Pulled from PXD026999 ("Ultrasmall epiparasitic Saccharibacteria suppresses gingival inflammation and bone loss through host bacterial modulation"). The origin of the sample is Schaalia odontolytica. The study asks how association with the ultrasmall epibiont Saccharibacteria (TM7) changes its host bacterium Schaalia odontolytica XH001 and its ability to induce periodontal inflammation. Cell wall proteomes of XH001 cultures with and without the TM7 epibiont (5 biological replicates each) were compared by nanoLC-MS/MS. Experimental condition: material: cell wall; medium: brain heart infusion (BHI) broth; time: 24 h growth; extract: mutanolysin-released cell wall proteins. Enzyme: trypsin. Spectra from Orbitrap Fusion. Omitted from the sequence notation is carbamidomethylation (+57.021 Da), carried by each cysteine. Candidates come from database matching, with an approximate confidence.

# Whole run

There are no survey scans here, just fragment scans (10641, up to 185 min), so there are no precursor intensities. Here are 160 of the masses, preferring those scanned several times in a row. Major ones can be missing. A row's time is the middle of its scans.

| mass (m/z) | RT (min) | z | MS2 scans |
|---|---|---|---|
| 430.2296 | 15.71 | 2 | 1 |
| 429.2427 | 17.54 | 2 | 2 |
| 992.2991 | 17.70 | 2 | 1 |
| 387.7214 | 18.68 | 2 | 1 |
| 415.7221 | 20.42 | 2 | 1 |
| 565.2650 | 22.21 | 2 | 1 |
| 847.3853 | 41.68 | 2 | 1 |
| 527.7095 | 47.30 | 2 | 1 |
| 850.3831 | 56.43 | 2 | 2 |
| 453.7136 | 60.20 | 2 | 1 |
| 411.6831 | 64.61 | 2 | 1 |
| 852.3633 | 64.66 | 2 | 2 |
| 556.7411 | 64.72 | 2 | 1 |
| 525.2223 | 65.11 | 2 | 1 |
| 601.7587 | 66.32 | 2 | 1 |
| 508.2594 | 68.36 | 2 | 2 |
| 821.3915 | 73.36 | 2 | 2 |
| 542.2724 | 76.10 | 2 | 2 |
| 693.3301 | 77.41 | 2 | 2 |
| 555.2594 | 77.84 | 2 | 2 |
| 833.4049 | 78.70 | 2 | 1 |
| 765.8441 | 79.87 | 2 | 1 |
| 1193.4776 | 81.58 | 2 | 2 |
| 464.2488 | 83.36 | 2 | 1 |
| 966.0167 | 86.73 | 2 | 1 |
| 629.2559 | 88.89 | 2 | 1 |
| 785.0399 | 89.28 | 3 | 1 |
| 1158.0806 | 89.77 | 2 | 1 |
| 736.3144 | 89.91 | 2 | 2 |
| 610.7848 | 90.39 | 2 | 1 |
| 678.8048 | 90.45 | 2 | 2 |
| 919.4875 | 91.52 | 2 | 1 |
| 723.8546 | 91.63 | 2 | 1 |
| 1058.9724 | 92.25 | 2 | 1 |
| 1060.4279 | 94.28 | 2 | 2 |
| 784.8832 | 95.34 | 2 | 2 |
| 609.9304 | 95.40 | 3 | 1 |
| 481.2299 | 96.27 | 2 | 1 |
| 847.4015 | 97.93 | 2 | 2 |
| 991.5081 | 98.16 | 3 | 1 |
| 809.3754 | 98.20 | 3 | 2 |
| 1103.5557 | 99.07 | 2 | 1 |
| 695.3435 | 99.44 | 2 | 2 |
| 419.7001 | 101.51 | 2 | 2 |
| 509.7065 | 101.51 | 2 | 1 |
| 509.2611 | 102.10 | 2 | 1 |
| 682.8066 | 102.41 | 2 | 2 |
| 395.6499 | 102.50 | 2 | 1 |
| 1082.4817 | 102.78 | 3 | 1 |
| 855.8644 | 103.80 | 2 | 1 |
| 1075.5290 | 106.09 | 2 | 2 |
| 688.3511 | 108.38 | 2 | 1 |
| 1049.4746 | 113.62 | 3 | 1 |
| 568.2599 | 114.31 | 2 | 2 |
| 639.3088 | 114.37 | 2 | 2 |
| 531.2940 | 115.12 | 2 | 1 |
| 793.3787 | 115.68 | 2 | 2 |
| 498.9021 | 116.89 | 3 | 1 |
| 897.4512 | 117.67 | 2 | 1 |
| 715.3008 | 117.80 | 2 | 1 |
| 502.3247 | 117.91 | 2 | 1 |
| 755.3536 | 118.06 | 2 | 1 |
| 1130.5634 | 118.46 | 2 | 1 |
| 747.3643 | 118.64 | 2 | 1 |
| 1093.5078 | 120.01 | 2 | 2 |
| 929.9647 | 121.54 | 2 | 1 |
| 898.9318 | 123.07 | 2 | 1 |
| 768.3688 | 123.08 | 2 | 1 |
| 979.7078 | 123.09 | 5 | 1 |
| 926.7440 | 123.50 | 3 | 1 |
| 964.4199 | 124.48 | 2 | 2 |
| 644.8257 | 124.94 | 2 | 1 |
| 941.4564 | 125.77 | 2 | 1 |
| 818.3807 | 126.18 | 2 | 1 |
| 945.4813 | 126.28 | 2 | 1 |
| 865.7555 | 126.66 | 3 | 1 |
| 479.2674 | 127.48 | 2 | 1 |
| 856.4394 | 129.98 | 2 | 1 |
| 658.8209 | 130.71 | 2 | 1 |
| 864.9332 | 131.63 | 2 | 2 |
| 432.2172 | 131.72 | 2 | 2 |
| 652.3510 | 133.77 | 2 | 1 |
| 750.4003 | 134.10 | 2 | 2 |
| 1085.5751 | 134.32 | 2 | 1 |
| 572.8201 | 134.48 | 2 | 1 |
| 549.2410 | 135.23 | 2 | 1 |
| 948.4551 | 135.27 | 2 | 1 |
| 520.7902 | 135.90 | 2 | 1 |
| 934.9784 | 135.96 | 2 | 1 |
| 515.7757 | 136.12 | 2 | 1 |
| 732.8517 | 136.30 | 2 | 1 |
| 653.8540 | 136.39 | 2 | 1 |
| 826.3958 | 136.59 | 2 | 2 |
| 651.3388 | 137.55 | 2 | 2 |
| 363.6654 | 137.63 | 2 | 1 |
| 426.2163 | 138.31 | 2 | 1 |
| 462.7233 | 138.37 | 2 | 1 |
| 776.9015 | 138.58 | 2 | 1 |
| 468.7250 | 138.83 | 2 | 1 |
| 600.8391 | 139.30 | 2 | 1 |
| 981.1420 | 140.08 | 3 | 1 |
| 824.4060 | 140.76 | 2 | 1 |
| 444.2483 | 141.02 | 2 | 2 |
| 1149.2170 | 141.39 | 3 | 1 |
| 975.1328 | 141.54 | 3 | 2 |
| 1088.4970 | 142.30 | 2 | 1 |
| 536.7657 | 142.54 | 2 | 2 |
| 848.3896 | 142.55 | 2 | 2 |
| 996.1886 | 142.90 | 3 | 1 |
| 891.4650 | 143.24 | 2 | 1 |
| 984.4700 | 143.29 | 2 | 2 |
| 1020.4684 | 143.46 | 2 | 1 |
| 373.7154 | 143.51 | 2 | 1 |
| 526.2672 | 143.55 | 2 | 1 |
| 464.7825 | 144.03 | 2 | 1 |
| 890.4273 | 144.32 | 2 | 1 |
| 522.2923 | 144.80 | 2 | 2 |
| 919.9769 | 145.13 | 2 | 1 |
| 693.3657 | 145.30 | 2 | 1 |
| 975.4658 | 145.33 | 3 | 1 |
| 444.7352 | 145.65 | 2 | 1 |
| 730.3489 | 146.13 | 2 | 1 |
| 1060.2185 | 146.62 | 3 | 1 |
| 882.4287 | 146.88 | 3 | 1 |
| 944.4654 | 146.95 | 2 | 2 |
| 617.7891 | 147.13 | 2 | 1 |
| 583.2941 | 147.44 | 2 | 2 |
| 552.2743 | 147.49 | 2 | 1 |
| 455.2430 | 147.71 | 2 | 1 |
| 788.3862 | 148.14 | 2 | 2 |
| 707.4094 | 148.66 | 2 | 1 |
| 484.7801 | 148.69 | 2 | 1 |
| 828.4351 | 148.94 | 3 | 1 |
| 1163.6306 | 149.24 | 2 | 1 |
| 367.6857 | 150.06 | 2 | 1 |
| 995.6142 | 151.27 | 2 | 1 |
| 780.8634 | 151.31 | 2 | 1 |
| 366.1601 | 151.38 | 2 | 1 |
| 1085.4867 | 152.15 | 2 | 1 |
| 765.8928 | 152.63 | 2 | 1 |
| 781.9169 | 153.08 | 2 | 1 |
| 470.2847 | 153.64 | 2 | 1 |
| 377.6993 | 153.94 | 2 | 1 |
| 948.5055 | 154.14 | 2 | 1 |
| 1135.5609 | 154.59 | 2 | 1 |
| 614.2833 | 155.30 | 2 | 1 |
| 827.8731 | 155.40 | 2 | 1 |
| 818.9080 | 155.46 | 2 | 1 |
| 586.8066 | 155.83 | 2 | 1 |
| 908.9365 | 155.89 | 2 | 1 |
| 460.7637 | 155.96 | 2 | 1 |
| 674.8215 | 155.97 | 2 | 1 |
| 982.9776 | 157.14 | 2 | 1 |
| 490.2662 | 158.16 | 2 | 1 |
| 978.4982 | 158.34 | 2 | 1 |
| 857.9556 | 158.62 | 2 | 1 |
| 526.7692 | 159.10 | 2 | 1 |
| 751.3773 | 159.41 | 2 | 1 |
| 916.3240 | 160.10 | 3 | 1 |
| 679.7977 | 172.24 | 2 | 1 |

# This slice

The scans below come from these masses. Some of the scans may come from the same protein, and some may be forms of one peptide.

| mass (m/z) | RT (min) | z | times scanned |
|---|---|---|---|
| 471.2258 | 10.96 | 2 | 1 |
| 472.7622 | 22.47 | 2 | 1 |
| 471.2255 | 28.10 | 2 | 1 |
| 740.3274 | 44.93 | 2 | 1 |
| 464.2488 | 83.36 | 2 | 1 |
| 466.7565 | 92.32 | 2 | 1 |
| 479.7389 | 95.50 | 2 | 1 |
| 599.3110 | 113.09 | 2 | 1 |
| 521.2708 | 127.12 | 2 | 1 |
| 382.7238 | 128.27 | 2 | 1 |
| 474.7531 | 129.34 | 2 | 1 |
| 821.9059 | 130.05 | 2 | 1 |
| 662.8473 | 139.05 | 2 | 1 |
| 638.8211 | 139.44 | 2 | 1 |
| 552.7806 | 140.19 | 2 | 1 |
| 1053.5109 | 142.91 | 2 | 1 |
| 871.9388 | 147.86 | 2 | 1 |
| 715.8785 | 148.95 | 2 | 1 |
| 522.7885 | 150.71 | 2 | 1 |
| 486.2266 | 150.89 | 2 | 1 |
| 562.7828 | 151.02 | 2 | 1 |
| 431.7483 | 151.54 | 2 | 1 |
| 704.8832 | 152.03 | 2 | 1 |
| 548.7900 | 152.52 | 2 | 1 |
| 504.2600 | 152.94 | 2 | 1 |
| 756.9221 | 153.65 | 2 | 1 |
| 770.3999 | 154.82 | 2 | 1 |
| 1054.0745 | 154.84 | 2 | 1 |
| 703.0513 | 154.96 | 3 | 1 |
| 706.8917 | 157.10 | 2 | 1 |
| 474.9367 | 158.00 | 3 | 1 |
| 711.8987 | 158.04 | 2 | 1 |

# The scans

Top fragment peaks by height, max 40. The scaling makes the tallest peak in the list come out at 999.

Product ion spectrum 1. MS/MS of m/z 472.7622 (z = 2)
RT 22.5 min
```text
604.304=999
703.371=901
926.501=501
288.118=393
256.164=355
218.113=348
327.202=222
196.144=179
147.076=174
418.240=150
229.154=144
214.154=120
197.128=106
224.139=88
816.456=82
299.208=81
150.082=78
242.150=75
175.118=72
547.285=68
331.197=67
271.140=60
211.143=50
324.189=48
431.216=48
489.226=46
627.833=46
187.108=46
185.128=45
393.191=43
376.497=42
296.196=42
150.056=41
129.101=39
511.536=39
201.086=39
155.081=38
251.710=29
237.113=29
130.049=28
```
Best match: QLVGETAAR
P(correct): 99%
From: Large ribosomal subunit protein uL6 (rplF, A0A0V8RY56)
Fragment ions: y(1) = 175.118, y(4) = 418.240, y(5) = 547.285, y(6) = 604.304, y(7) = 703.371, y(8) = 816.456, b(2) = 242.150, b(2)-H2O = 224.139, b(3)-NH3 = 324.189, a(2) = 214.154, internal GET = 288.118

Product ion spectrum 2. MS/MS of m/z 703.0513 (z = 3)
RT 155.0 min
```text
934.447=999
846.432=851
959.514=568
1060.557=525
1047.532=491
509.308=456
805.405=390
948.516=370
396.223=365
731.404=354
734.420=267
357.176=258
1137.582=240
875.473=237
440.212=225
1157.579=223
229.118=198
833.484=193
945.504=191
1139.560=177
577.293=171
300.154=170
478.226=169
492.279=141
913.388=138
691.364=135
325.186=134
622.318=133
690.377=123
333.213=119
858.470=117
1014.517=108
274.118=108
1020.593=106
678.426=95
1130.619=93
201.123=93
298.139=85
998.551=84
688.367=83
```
Best match: NPIAIPAGVDVTIDGQNVSVK
P(correct): 99%
From: Large ribosomal subunit protein uL6 (rplF, A0A0V8RY56)
Fragment ions: y(3) = 333.213, y(7) = 731.404, y(8) = 846.432, y(9) = 959.514, y(10) = 1060.557, b(3) = 325.186, b(4) = 396.223, b(5) = 509.308, b(8) = 734.420, b(9) = 833.484, b(10) = 948.516, b(5)-NH3 = 492.279, b(12)-H2O = 1130.619, internal VT = 201.123, internal ID = 229.118, internal PAGVD = 440.212

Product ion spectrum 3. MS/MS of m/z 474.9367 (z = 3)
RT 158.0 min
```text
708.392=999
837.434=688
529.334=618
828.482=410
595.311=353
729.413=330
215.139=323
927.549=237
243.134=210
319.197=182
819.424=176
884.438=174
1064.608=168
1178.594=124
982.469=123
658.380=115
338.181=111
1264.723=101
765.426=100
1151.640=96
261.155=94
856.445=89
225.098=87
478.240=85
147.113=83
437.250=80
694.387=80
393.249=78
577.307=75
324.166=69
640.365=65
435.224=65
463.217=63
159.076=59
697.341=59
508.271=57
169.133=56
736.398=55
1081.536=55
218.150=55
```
Best match: GTLSHVVAEPITAK
P(correct): 99%
From: Large ribosomal subunit protein uL6 (rplF, A0A0V8RY56)
Fragment ions: y(1) = 147.113, y(2) = 218.150, y(3) = 319.197, y(5) = 529.334, y(6) = 658.380, y(7) = 729.413, y(8) = 828.482, y(9) = 927.549, y(10) = 1064.608, y(11) = 1151.640, y(12) = 1264.723, b(2) = 159.076, b(7) = 694.387, b(8) = 765.426, y(6)-H2O = 640.365, b(5)-H2O = 478.240, b(6)-H2O = 577.307, internal TL = 215.139, internal SH = 225.098, internal SHV = 324.166, internal LSH = 338.181, internal LSHV = 437.250

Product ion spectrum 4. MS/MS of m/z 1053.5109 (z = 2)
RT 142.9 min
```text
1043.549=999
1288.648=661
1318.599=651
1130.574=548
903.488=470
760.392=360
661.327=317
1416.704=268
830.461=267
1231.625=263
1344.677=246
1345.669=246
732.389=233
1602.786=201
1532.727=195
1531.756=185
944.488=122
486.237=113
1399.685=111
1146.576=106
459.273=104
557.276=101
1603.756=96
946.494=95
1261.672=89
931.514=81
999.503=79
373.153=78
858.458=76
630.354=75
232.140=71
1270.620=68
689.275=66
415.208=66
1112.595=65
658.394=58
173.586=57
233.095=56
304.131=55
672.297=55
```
Best match: TMASLADQGTSPSVVSDQVGR
P(correct): 99%
From: dTDP-4-dehydrorhamnose reductase (CYJ22_06980, A0A2I1HZ69)
Fragment ions: y(2) = 232.140, y(4) = 459.273, y(6) = 661.327, y(7) = 760.392, y(9) = 946.494, y(10) = 1043.549, y(11) = 1130.574, y(12) = 1231.625, y(13) = 1288.648, y(14) = 1416.704, y(16) = 1602.786, b(2) = 233.095, b(3) = 304.131, b(16) = 1532.727, y(13)-H2O = 1270.620, y(14)-NH3 = 1399.685, b(4)-H2O = 373.153, b(5)-H2O = 486.237, b(6)-H2O = 557.276, b(7)-H2O = 672.297

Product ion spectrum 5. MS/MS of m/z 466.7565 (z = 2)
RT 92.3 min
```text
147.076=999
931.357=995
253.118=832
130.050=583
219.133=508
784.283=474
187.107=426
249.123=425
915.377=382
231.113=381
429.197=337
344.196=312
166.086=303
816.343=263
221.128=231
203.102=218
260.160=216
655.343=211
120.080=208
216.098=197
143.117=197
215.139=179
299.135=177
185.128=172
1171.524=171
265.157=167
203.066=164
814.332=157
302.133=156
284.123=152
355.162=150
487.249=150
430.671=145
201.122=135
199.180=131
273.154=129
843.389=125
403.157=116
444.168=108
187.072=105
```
Best match: not identified

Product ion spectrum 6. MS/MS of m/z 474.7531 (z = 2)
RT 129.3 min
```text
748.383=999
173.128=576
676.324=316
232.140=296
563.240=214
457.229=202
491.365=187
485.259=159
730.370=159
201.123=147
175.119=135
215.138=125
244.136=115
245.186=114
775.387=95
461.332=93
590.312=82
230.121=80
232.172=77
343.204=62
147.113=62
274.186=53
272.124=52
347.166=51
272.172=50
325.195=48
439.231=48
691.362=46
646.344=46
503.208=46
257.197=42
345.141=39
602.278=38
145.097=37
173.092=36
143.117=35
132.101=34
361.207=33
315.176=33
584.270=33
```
Best match: SIGTTQDVK
P(correct): 99%
From: Uncharacterized protein (NCTC9935_00420, A0A2X0VM69)
Fragment ions: y(1) = 147.113, y(3) = 361.207, y(5) = 590.312, y(6) = 691.362, y(7) = 748.383, b(2) = 201.123, y(7)-H2O = 730.370, a(2) = 173.128, internal TQD = 345.141

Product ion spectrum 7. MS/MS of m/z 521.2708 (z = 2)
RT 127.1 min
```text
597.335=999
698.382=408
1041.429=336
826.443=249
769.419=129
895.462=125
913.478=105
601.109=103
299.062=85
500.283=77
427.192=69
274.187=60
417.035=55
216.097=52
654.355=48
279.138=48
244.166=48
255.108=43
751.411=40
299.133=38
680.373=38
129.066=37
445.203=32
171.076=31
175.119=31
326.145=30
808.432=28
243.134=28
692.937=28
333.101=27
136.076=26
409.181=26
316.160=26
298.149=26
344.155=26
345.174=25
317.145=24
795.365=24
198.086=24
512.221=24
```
Best match: GASGATPPEVR
P(correct): 99%
From: Anthranilate synthase component 1 (APY09_08100, A0A0V8RQN2)
Fragment ions: y(1) = 175.119, y(2) = 274.187, y(4) = 500.283, y(5) = 597.335, y(6) = 698.382, y(7) = 769.419, y(8) = 826.443, y(9) = 913.478, b(2) = 129.066, b(3) = 216.097, b(5) = 344.155, b(6) = 445.203, y(6)-H2O = 680.373, y(7)-H2O = 751.411, y(8)-H2O = 808.432, y(9)-H2O = 895.462, b(3)-H2O = 198.086, b(4)-H2O = 255.108, b(5)-H2O = 326.145, b(6)-H2O = 427.192, a(5) = 316.160, internal SGAT = 317.145

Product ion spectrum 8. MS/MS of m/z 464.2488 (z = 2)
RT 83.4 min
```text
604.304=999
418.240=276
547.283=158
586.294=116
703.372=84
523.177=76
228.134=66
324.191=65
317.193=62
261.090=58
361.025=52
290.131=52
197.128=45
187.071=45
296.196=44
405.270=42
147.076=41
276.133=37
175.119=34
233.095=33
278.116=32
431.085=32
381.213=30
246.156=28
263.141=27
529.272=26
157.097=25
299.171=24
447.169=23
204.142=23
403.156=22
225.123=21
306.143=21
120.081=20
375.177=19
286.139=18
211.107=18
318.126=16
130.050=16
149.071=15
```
Against scan 1, this peptide measures about 17.03 Da lighter. The peaks in common include that scan's y(1), y(4), y(5), y(6) and y(7). Moved by the same mass: scan 1's b(2) to 225.123.
Best match: (pyro)-QLVGETAAR
P(correct): 99%
From: Large ribosomal subunit protein uL6 (rplF, A0A0V8RY56)
Fragment ions: y(1) = 175.119, y(2) = 246.156, y(3) = 317.193, y(4) = 418.240, y(5) = 547.283, y(6) = 604.304, y(7) = 703.372, b(2) = 225.123, b(3) = 324.191, b(4) = 381.213, y(5)-H2O = 529.272, y(6)-H2O = 586.294, a(2) = 197.128, a(3) = 296.196, internal VG = 157.097, internal GE = 187.071, internal VGE = 286.139

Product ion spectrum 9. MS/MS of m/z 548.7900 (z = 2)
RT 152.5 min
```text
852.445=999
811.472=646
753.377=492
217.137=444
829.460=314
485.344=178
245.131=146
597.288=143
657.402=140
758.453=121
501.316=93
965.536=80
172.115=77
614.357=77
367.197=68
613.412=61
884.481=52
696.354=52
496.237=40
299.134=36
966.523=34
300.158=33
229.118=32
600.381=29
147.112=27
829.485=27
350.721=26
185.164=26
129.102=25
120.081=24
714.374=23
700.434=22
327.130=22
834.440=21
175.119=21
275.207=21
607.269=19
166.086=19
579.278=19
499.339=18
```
Best match: MIVGVTEGYK
P(correct): 99%
From: Large ribosomal subunit protein uL6 (rplF, A0A0V8RY56)
Fragment ions: y(1) = 147.112, y(3) = 367.197, y(4) = 496.237, y(5) = 597.288, y(6) = 696.354, y(7) = 753.377, y(8) = 852.445, y(9) = 965.536, b(2) = 245.131, y(1)-H2O = 129.102, y(5)-H2O = 579.278, y(8)-H2O = 834.440, a(2) = 217.137

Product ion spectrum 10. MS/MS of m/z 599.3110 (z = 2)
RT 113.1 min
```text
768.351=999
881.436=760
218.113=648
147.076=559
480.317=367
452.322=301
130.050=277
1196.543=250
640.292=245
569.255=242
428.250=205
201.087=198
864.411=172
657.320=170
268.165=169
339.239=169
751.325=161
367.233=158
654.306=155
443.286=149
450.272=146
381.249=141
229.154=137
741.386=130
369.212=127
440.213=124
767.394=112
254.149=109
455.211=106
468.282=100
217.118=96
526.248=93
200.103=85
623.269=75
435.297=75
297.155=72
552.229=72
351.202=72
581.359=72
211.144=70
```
Best match: NPDLEAQLVAQ
P(correct): 99%
From: Small ribosomal subunit protein uS3 (rpsC, A0A0V8RY36)
Fragment ions: y(1) = 147.076, y(2) = 218.113, b(4) = 440.213, b(5) = 569.255, b(6) = 640.292, b(7) = 768.351, b(8) = 881.436, y(1)-NH3 = 130.050, y(2)-H2O = 200.103, y(2)-NH3 = 201.087, b(5)-NH3 = 552.229, b(6)-NH3 = 623.269, b(7)-NH3 = 751.325, b(8)-NH3 = 864.411, internal PDLE = 455.211, internal PDLEA = 526.248, internal PDLEAQ = 654.306

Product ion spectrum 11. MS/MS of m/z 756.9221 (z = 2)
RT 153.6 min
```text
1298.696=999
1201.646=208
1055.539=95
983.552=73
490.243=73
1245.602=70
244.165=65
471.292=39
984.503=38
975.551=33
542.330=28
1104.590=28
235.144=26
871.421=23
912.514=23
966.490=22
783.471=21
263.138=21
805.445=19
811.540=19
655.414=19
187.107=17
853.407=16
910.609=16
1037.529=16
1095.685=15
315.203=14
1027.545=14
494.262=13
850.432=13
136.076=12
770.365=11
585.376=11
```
Best match: ITPPEGIEFTIAPK
P(correct): 99%
From: Large ribosomal subunit protein uL6 (rplF, A0A0V8RY56)
Fragment ions: y(2) = 244.165, y(3) = 315.203, y(7) = 805.445, y(9) = 975.551, y(10) = 1104.590, y(11) = 1201.646, y(12) = 1298.696, b(9) = 984.503, b(9)-H2O = 966.490, internal PPEGI = 494.262

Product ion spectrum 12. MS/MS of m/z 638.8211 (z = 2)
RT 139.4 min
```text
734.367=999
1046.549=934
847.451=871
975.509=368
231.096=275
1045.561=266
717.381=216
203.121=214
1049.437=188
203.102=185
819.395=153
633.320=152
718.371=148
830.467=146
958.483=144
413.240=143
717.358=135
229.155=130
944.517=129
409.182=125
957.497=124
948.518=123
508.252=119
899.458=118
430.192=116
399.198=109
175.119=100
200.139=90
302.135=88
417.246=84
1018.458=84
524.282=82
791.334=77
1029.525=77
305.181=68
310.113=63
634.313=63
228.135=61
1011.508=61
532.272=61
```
Best match: TEAQITTDLER
P(correct): 99%
From: DUF3618 domain-containing protein (APY09_01810, A0A0V8RYK5)
Fragment ions: y(1) = 175.119, y(3) = 417.246, y(4) = 532.272, y(5) = 633.320, y(6) = 734.367, y(7) = 847.451, y(8) = 975.509, y(9) = 1046.549, b(2) = 231.096, b(3) = 302.135, b(4) = 430.192, y(8)-H2O = 957.497, y(8)-NH3 = 958.483, y(9)-NH3 = 1029.525, a(2) = 203.102

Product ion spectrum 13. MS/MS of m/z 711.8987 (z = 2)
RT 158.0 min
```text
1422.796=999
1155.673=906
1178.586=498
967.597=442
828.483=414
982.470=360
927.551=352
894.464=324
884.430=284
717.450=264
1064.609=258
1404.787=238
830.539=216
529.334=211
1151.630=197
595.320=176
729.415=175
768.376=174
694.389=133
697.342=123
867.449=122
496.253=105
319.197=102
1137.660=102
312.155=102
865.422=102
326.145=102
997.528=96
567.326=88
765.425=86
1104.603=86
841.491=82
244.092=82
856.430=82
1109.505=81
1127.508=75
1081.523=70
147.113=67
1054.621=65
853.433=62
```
The same neutral mass as scan 3, at another charge and at about the same time. Recurring here: scan 3's b(8), y(1), y(3), y(5), y(7), y(8), y(9) and y(10).
Best match: GTLSHVVAEPITAK
P(correct): 99%
From: Large ribosomal subunit protein uL6 (rplF, A0A0V8RY56)
Fragment ions: y(1) = 147.113, y(3) = 319.197, y(5) = 529.334, y(7) = 729.415, y(8) = 828.483, y(9) = 927.551, y(10) = 1064.609, b(5) = 496.253, b(6) = 595.320, b(7) = 694.389, b(8) = 765.425, b(9) = 894.464, b(11) = 1104.603, a(6) = 567.326, precursor = 1422.796

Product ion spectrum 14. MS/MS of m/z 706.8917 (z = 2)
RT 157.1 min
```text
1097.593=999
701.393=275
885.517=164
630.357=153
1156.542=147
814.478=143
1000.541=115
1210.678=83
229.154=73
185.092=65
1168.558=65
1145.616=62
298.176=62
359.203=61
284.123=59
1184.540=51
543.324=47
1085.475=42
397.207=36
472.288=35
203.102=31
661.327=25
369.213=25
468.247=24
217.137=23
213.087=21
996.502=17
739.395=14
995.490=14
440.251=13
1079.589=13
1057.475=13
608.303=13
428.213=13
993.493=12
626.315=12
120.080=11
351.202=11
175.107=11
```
Best match: TTLPDALASALPSR
P(correct): 99%
From: Uncharacterized protein (CYJ22_06720, A0A2I1HZG5)
Fragment ions: y(3) = 359.203, y(4) = 472.288, y(5) = 543.324, y(6) = 630.357, y(7) = 701.393, y(7)²⁺ = 351.202, y(8) = 814.478, y(9) = 885.517, y(10) = 1000.541, y(11) = 1097.593, y(12) = 1210.678, b(2) = 203.102, y(11)-H2O = 1079.589, b(2)-H2O = 185.092, b(3)-H2O = 298.176, a(2) = 175.107, internal PD = 213.087, internal PDA = 284.123, internal SALP = 369.213, internal LPDA = 397.207, internal PDALA = 468.247

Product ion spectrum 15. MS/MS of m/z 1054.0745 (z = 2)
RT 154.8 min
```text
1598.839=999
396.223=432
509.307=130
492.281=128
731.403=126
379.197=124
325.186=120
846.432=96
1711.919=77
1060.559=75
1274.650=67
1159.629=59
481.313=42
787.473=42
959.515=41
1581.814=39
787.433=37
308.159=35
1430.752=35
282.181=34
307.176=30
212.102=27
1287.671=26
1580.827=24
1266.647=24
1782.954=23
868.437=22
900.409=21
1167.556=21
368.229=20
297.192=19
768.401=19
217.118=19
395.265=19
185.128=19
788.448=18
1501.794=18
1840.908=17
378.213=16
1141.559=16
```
The same neutral mass as scan 2, in a different charge state and at about the same time. Shared peaks include scan 2's b(3), b(4), b(5), y(7), y(8), y(9) and y(10).
Best match: NPIAIPAGVDVTIDGQNVSVK
P(correct): 99%
From: Large ribosomal subunit protein uL6 (rplF, A0A0V8RY56)
Fragment ions: y(7) = 731.403, y(8) = 846.432, y(9) = 959.515, y(10) = 1060.559, y(11) = 1159.629, y(12) = 1274.650, y(14) = 1430.752, y(15) = 1501.794, y(16) = 1598.839, y(17) = 1711.919, y(18) = 1782.954, b(2) = 212.102, b(3) = 325.186, b(4) = 396.223, b(5) = 509.307, y(16)-H2O = 1580.827, y(16)-NH3 = 1581.814, b(3)-H2O = 307.176, b(3)-NH3 = 308.159, b(4)-H2O = 378.213, b(4)-NH3 = 379.197, b(5)-NH3 = 492.281, a(3) = 297.192, a(4) = 368.229, a(5) = 481.313, internal IA = 185.128, internal PIA = 282.181, internal PIAI = 395.265

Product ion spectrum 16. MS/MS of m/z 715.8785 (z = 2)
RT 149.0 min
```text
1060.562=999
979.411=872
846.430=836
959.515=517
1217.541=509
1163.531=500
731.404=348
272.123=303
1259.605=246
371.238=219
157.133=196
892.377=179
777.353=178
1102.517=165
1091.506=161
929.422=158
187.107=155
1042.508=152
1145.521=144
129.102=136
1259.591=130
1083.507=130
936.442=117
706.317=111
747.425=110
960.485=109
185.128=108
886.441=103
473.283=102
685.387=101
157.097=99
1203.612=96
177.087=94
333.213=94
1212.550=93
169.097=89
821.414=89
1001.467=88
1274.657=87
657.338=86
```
Relative to scan 2, this peptide measures about 676.39 Da lighter. Recurring here: that scan's y(3), y(7), y(8), y(9) and y(10). Moved by the same mass: scan 2's b(9) to 157.097 (b(2) here), b(10) to 272.123 (b(3) here).
Best match: GVDVTIDGQNVSVK
P(correct): 99%
From: Large ribosomal subunit protein uL6 (rplF, A0A0V8RY56)
Fragment ions: y(3) = 333.213, y(7) = 731.404, y(8) = 846.430, y(9) = 959.515, y(10) = 1060.562, y(12) = 1274.657, b(2) = 157.097, b(3) = 272.123, a(2) = 129.102

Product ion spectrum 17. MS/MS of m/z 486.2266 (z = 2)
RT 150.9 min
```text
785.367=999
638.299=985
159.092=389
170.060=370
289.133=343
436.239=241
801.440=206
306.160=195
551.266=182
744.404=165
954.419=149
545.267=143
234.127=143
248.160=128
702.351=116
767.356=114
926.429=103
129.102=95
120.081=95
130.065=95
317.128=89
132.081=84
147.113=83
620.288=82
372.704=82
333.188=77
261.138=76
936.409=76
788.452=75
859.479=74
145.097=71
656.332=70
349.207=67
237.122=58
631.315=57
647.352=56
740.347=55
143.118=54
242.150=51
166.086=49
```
Best match: WFSDSTTK
P(correct): 99%
From: Small ribosomal subunit protein uS3 (rpsC, A0A0V8RY36)
Fragment ions: y(1) = 147.113, y(2) = 248.160, y(3) = 349.207, y(4) = 436.239, y(5) = 551.266, y(6) = 638.299, y(7) = 785.367, y(1)-H2O = 129.102, y(6)-H2O = 620.288, y(7)-H2O = 767.356, a(2) = 306.160, imm(F) = 120.081, imm(W) = 159.092

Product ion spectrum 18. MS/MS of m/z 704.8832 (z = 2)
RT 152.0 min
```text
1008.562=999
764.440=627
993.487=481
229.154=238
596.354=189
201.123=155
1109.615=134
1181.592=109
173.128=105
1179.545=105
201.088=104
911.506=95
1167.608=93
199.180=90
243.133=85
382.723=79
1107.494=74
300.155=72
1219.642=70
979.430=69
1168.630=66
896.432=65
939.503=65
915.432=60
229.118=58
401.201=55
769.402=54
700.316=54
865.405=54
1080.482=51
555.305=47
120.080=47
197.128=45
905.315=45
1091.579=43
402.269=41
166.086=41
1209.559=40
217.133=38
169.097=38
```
Best match: AEVTPFPAPAPVGR
P(correct): 90%
From: dTDP-4-dehydrorhamnose reductase (CYJ22_06980, A0A2I1HZ69)
Fragment ions: y(6) = 596.354, y(8) = 764.440, y(8)²⁺ = 382.723, y(9) = 911.506, y(10) = 1008.562, y(11) = 1109.615, y(11)²⁺ = 555.305, b(2) = 201.088, b(3) = 300.155, b(4) = 401.201, y(11)-H2O = 1091.579, internal PA = 169.097, internal VT-CO = 173.128, internal PV = 197.128, internal VT = 201.123, internal EV = 229.118, imm(F) = 120.080

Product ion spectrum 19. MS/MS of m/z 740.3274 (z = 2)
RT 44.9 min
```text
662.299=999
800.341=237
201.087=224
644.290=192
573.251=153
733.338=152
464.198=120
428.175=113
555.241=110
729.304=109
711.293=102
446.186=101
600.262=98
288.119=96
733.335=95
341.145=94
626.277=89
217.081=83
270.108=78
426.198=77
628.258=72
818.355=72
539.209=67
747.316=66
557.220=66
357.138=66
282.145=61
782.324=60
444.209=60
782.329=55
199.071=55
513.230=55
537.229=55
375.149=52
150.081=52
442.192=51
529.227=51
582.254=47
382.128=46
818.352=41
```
Best match: EASASEATAPTTGSEA
P(correct): 90%
From: Small ribosomal subunit protein uS3 (rpsC, A0A0V8RY36)
Fragment ions: y(5) = 464.198, y(7) = 662.299, y(8) = 733.338, b(2) = 201.087, b(3) = 288.119, b(5) = 446.186, b(8) = 747.316, b(9) = 818.352, y(7)-H2O = 644.290, b(3)-H2O = 270.108, b(4)-H2O = 341.145, b(5)-H2O = 428.175, b(6)-H2O = 557.220, b(7)-H2O = 628.258, b(8)-H2O = 729.304, b(9)-H2O = 800.341, internal SE-H2O = 199.071, internal SE = 217.081, internal SASE = 375.149, internal PTTGS = 444.209, internal PTTGSE = 573.251

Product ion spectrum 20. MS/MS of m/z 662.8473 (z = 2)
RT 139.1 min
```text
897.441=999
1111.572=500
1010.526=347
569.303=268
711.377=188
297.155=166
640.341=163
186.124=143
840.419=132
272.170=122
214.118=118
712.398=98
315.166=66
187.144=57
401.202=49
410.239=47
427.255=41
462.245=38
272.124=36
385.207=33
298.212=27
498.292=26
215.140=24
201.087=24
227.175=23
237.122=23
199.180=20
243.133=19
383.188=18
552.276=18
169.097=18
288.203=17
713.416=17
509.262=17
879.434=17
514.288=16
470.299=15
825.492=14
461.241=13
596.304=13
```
Best match: NVTIGEAAPAEPR
P(correct): 99%
From: DUF3618 domain-containing protein (APY09_01810, A0A0V8RYK5)
Fragment ions: y(2) = 272.170, y(5) = 569.303, y(6) = 640.341, y(7) = 711.377, y(8) = 840.419, y(9) = 897.441, y(10) = 1010.526, y(11) = 1111.572, b(2) = 214.118, b(3) = 315.166, y(5)-NH3 = 552.276, y(9)-H2O = 879.434, b(3)-H2O = 297.155, b(4)-H2O = 410.239, b(6)-H2O = 596.304, a(2) = 186.124, internal AP = 169.097, internal TI-CO = 187.144, internal EA = 201.087, internal TI = 215.140, internal EAA = 272.124, internal TIGE = 401.202

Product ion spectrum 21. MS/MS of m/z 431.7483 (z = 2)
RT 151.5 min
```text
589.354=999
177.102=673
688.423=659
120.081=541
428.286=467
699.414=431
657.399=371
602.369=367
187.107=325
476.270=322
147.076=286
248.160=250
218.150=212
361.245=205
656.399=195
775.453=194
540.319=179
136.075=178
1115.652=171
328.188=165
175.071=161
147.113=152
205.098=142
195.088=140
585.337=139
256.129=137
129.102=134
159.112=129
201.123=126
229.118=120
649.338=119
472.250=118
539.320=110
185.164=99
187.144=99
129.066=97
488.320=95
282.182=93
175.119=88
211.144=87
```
Best match: SSVLDLTK
P(correct): 99%
From: dTDP-4-dehydrorhamnose reductase (CYJ22_06980, A0A2I1HZ69)
Fragment ions: y(1) = 147.113, y(2) = 248.160, y(3) = 361.245, y(4) = 476.270, y(5) = 589.354, y(6) = 688.423, y(7) = 775.453, b(2) = 175.071, y(1)-H2O = 129.102, b(3)-H2O = 256.129, a(2) = 147.076, internal VLD = 328.188

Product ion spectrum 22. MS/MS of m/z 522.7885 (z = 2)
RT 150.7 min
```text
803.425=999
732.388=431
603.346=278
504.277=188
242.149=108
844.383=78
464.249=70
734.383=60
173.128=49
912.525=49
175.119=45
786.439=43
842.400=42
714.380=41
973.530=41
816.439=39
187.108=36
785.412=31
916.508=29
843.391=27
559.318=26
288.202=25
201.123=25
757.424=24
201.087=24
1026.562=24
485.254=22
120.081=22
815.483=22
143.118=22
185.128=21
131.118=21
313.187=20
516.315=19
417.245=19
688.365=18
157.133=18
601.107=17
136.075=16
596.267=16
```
Best match: AGIAEVSIER
P(correct): 99%
From: Small ribosomal subunit protein uS3 (rpsC, A0A0V8RY36)
Fragment ions: y(1) = 175.119, y(3) = 417.245, y(4) = 504.277, y(5) = 603.346, y(6) = 732.388, y(7) = 803.425, y(8) = 916.508, y(9) = 973.530, b(3) = 242.149, b(4) = 313.187, y(6)-H2O = 714.380, y(7)-H2O = 785.412, internal IA-CO = 157.133, internal SI-CO = 173.128, internal IA = 185.128, internal VS = 187.108, internal AE = 201.087, internal SI = 201.123

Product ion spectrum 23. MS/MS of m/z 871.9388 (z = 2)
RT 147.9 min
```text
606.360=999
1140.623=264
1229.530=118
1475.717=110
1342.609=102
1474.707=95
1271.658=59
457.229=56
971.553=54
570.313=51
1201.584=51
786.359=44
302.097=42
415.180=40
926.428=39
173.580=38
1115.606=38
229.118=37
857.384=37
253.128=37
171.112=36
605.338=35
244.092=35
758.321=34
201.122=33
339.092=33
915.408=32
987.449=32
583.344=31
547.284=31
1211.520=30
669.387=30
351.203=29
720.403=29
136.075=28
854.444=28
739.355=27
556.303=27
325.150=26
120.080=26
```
Best match: ENVEMPLQLDGVSPSK
P(correct): 60%
From: Macrolide ABC transporter ATP-binding protein (APY09_01600, A0A0V8RYD1), if the peptide is right
Fragment ions: y(11) = 1140.623, y(12) = 1271.658, b(2) = 244.092, y(6)-H2O = 556.303, y(9)-NH3²⁺ = 457.229, b(3)-H2O = 325.150

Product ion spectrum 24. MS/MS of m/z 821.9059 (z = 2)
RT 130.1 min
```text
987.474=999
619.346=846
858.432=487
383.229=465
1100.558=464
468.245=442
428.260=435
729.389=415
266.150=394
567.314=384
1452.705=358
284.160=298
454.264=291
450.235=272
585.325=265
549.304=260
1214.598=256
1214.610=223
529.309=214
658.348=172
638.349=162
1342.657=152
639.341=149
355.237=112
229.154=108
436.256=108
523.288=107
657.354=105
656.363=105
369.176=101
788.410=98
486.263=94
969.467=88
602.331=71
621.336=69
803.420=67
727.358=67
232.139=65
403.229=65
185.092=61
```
Best match: ATQQNLEEAETPVGR
P(correct): 99%
From: Type VII secretion protein EccC (FOC40_10085, A0A857AB87)
Fragment ions: y(2) = 232.139, y(4) = 428.260, y(5) = 529.309, y(6) = 658.348, y(7) = 729.389, y(8) = 858.432, y(9) = 987.474, y(10) = 1100.558, y(11) = 1214.598, y(12) = 1342.657, y(9)-H2O = 969.467, y(13)-H2O = 1452.705

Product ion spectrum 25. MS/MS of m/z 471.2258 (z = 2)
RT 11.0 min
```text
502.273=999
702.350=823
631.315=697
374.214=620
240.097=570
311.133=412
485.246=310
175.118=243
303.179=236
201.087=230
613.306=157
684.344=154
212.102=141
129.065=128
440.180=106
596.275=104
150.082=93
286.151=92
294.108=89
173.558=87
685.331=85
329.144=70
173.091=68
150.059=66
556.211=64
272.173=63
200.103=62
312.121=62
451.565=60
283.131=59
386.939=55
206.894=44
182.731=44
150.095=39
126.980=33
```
Best match: (pyro)-QQAEQAQR
P(correct): 99%
From: Small ribosomal subunit protein uS3 (rpsC, A0A0V8RY36)
Fragment ions: y(1) = 175.118, y(2) = 303.179, y(3) = 374.214, y(4) = 502.273, y(5) = 631.315, y(6) = 702.350, b(2) = 240.097, b(3) = 311.133, b(4) = 440.180, y(2)-NH3 = 286.151, y(4)-NH3 = 485.246, y(5)-H2O = 613.306, y(6)-H2O = 684.344, y(6)-NH3 = 685.331, b(3)-NH3 = 294.108, a(2) = 212.102, internal AE-CO = 173.091, internal QA = 200.103, internal AE = 201.087, internal QAE = 329.144

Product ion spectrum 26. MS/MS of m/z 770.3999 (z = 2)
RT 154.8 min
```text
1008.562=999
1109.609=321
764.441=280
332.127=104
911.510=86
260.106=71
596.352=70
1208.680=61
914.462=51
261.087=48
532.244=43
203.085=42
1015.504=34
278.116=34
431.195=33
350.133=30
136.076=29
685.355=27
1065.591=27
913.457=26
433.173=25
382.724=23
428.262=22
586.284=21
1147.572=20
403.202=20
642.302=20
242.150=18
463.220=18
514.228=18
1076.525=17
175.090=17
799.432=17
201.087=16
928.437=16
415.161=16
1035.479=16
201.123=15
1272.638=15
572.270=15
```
Against scan 18, this peptide measures about 131.03 Da heavier. Shared peaks include scan 18's y(6), y(8), y(8)²⁺, y(9), y(10) and y(11). Shifted by that mass: that scan's b(2) to 332.127 (b(3) here), b(3) to 431.195 (b(4) here), b(4) to 532.244 (b(5) here).
Best match: MAEVTPFPAPAPVGR
P(correct): 99%
From: dTDP-4-dehydrorhamnose reductase (CYJ22_06980, A0A2I1HZ69)
Fragment ions: y(4) = 428.262, y(6) = 596.352, y(8) = 764.441, y(8)²⁺ = 382.724, y(9) = 911.510, y(10) = 1008.562, y(11) = 1109.609, y(12) = 1208.680, b(2) = 203.085, b(3) = 332.127, b(4) = 431.195, b(5) = 532.244, b(5)-H2O = 514.228, a(2) = 175.090, a(4) = 403.202, internal AE = 201.087, internal VT = 201.123

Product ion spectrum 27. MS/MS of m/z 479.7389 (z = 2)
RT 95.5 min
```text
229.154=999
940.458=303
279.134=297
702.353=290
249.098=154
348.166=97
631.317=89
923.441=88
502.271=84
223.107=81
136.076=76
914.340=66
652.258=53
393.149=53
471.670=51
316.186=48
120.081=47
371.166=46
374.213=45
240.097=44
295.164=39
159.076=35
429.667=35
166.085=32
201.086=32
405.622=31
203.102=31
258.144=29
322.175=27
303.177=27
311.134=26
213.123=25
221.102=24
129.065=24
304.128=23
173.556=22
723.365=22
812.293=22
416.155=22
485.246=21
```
Compared with scan 25, this peptide measures about 17.03 Da heavier. Shared peaks include scan 25's y(2), y(3), y(4), y(5) and y(6).
Best match: QQAEQAQR
P(correct): 99%
From: Small ribosomal subunit protein uS3 (rpsC, A0A0V8RY36)
Fragment ions: y(2) = 303.177, y(3) = 374.213, y(4) = 502.271, y(5) = 631.317, y(6) = 702.353, y(4)-NH3 = 485.246, b(2)-NH3 = 240.097, b(3)-NH3 = 311.134

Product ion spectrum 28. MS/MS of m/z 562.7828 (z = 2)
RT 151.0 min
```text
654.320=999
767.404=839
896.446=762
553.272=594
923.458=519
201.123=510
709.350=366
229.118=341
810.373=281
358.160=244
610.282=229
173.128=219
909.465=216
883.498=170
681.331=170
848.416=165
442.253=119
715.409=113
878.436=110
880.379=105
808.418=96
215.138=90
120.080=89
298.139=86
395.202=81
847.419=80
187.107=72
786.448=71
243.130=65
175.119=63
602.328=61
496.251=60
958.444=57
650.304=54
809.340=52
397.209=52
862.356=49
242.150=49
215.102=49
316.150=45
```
Best match: DLEITGTGYR
P(correct): 99%
From: Large ribosomal subunit protein uL6 (rplF, A0A0V8RY56)
Fragment ions: y(1) = 175.119, y(3) = 395.202, y(4) = 496.251, y(5) = 553.272, y(6) = 654.320, y(7) = 767.404, y(8) = 896.446, b(2) = 229.118, b(3) = 358.160, y(8)-H2O = 878.436, a(2) = 201.123, internal IT = 215.138

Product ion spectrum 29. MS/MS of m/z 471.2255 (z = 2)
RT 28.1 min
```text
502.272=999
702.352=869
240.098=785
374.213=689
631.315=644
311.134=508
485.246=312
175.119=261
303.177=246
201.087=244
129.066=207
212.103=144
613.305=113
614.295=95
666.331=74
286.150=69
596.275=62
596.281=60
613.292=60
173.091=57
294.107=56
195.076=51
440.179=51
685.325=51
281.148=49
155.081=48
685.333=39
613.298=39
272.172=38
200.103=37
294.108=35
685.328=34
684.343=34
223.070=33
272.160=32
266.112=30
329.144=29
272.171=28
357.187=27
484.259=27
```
Same precursor as scan 25, but 17 min later. Shared peaks include scan 25's b(3), b(4), y(1), y(2), y(3), y(4), y(5) and y(6).
Best match: (pyro)-QQAEQAQR
P(correct): 99%
From: Small ribosomal subunit protein uS3 (rpsC, A0A0V8RY36)
Fragment ions: y(1) = 175.119, y(2) = 303.177, y(3) = 374.213, y(4) = 502.272, y(5) = 631.315, y(6) = 702.352, b(2) = 240.098, b(3) = 311.134, b(4) = 440.179, y(2)-NH3 = 286.150, y(3)-NH3 = 357.187, y(4)-H2O = 484.259, y(4)-NH3 = 485.246, y(5)-H2O = 613.305, y(6)-H2O = 684.343, y(6)-NH3 = 685.325, b(2)-NH3 = 223.070, b(3)-NH3 = 294.108, a(2) = 212.103, internal AE-CO = 173.091, internal QA = 200.103, internal AE = 201.087, internal QAE = 329.144

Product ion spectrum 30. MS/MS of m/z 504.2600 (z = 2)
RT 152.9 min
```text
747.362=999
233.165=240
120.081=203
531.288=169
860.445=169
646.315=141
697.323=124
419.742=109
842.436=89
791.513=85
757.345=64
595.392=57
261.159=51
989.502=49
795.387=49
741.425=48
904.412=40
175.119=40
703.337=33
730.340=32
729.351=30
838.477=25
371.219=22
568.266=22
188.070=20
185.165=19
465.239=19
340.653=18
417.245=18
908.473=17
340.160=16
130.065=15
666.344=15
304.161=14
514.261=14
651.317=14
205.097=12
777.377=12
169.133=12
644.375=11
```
Best match: FLTDNLER
P(correct): 99%
From: Small ribosomal subunit protein uS3 (rpsC, A0A0V8RY36)
Fragment ions: y(1) = 175.119, y(2) = 304.161, y(3) = 417.245, y(4) = 531.288, y(5) = 646.315, y(6) = 747.362, y(7) = 860.445, b(2) = 261.159, y(4)-NH3 = 514.261, y(6)-H2O = 729.351, y(6)-NH3 = 730.340, y(7)-H2O = 842.436, a(2) = 233.165, imm(F) = 120.081

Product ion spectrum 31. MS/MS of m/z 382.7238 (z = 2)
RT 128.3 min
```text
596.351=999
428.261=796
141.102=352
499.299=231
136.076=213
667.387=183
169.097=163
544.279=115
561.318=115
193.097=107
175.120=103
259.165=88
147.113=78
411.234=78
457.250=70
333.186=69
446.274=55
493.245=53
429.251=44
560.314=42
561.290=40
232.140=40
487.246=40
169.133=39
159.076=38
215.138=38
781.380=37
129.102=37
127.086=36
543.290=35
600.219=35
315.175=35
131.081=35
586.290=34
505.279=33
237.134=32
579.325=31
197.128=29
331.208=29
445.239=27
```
Best match: PAPAPVGR
P(correct): 99%
From: dTDP-4-dehydrorhamnose reductase (CYJ22_06980, A0A2I1HZ69)
Fragment ions: y(1) = 175.120, y(2) = 232.140, y(3) = 331.208, y(4) = 428.261, y(5) = 499.299, y(6) = 596.351, y(7) = 667.387, b(2) = 169.097, y(4)-NH3 = 411.234, y(6)-NH3 = 579.325, a(2) = 141.102, internal PV-CO = 169.133, internal PV = 197.128

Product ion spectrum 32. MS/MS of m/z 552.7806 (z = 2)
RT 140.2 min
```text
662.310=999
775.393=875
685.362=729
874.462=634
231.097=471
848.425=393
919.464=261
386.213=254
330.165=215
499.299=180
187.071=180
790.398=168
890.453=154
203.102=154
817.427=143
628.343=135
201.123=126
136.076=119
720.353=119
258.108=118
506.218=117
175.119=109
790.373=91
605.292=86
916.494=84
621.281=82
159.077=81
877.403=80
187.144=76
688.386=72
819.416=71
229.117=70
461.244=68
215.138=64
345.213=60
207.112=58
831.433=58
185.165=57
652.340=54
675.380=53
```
Best match: TEVIGVESDR
P(correct): 99%
From: Uncharacterized protein (NCTC9935_00420, A0A2X0VM69)
Fragment ions: y(1) = 175.119, y(4) = 506.218, y(5) = 605.292, y(6) = 662.310, y(7) = 775.393, y(8) = 874.462, b(2) = 231.097, b(3) = 330.165, a(2) = 203.102, internal EV-CO = 201.123, internal EV = 229.117

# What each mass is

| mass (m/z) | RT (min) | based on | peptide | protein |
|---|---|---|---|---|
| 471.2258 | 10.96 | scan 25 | (pyro)-QQAEQAQR | rpsC |
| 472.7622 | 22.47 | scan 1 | QLVGETAAR | rplF |
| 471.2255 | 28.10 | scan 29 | (pyro)-QQAEQAQR | rpsC |
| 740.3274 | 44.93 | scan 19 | EASASEATAPTTGSEA | rpsC |
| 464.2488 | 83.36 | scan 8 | (pyro)-QLVGETAAR | rplF |
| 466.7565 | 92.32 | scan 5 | unknown | - |
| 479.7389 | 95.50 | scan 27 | QQAEQAQR | rpsC |
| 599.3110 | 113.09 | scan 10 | NPDLEAQLVAQ | rpsC |
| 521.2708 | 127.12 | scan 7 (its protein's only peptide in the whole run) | GASGATPPEVR | Anthranilate synthase component 1 (A0A0V8RQN2) (rests on one peptide) |
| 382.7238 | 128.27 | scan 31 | PAPAPVGR | dTDP-4-dehydrorhamnose reductase (A0A2I1HZ69) |
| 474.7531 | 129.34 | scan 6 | SIGTTQDVK | Uncharacterized protein (A0A2X0VM69) |
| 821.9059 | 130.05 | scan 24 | ATQQNLEEAETPVGR | Type VII secretion protein EccC (A0A857AB87) |
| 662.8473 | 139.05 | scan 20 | NVTIGEAAPAEPR | DUF3618 domain-containing protein (A0A0V8RYK5) |
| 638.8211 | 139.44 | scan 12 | TEAQITTDLER | DUF3618 domain-containing protein (A0A0V8RYK5) |
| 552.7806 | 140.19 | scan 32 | TEVIGVESDR | Uncharacterized protein (A0A2X0VM69) |
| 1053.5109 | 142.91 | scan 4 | TMASLADQGTSPSVVSDQVGR | dTDP-4-dehydrorhamnose reductase (A0A2I1HZ69) |
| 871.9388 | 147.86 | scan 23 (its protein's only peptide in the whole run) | ENVEMPLQLDGVSPSK (uncertain) | Macrolide ABC transporter ATP-binding protein (A0A0V8RYD1), if the peptide is right (rests on one peptide) |
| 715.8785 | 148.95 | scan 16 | GVDVTIDGQNVSVK | rplF |
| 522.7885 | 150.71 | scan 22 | AGIAEVSIER | rpsC |
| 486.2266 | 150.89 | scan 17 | WFSDSTTK | rpsC |
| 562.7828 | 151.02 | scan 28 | DLEITGTGYR | rplF |
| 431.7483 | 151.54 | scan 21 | SSVLDLTK | dTDP-4-dehydrorhamnose reductase (A0A2I1HZ69) |
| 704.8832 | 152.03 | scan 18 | AEVTPFPAPAPVGR | dTDP-4-dehydrorhamnose reductase (A0A2I1HZ69) |
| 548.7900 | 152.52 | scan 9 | MIVGVTEGYK | rplF |
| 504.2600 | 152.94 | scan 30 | FLTDNLER | rpsC |
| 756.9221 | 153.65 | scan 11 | ITPPEGIEFTIAPK | rplF |
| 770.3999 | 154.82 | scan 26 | MAEVTPFPAPAPVGR | dTDP-4-dehydrorhamnose reductase (A0A2I1HZ69) |
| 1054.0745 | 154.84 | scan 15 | NPIAIPAGVDVTIDGQNVSVK | rplF |
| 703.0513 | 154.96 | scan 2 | NPIAIPAGVDVTIDGQNVSVK | rplF |
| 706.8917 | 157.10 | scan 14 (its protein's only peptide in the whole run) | TTLPDALASALPSR | Uncharacterized protein (A0A2I1HZG5) (rests on one peptide) |
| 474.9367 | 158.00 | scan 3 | GTLSHVVAEPITAK | rplF |
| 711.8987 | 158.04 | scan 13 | GTLSHVVAEPITAK | rplF |

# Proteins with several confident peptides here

- Scans 1, 2, 3, 8, 9, 11, 13, 15, 16 and 28: 7 peptides of Large ribosomal subunit protein uL6 (rplF, A0A0V8RY56). These scans cover residues 7-27, 31-44, 75-84, 86-95, 115-128 and 141-149 of its 180 residues.
- Scans 4, 18, 21, 26 and 31: 5 peptides of dTDP-4-dehydrorhamnose reductase (CYJ22_06980, A0A2I1HZ69). These scans cover residues 178-192, 351-371 and 444-451 of its 475 residues.
- Scans 6 and 32: 2 peptides of Uncharacterized protein (NCTC9935_00420, A0A2X0VM69). These scans cover residues 77-85 and 94-103 of its 495 residues.
- Scans 10, 17, 19, 22, 25, 27, 29 and 30: 6 peptides of Small ribosomal subunit protein uS3 (rpsC, A0A0V8RY36). These scans cover residues 22-29, 46-63, 112-122, 219-226 and 254-269 of its 269 residues.
- Scans 12 and 20: 2 peptides of DUF3618 domain-containing protein (APY09_01810, A0A0V8RYK5). These scans cover residues 9-32 of its 142 residues.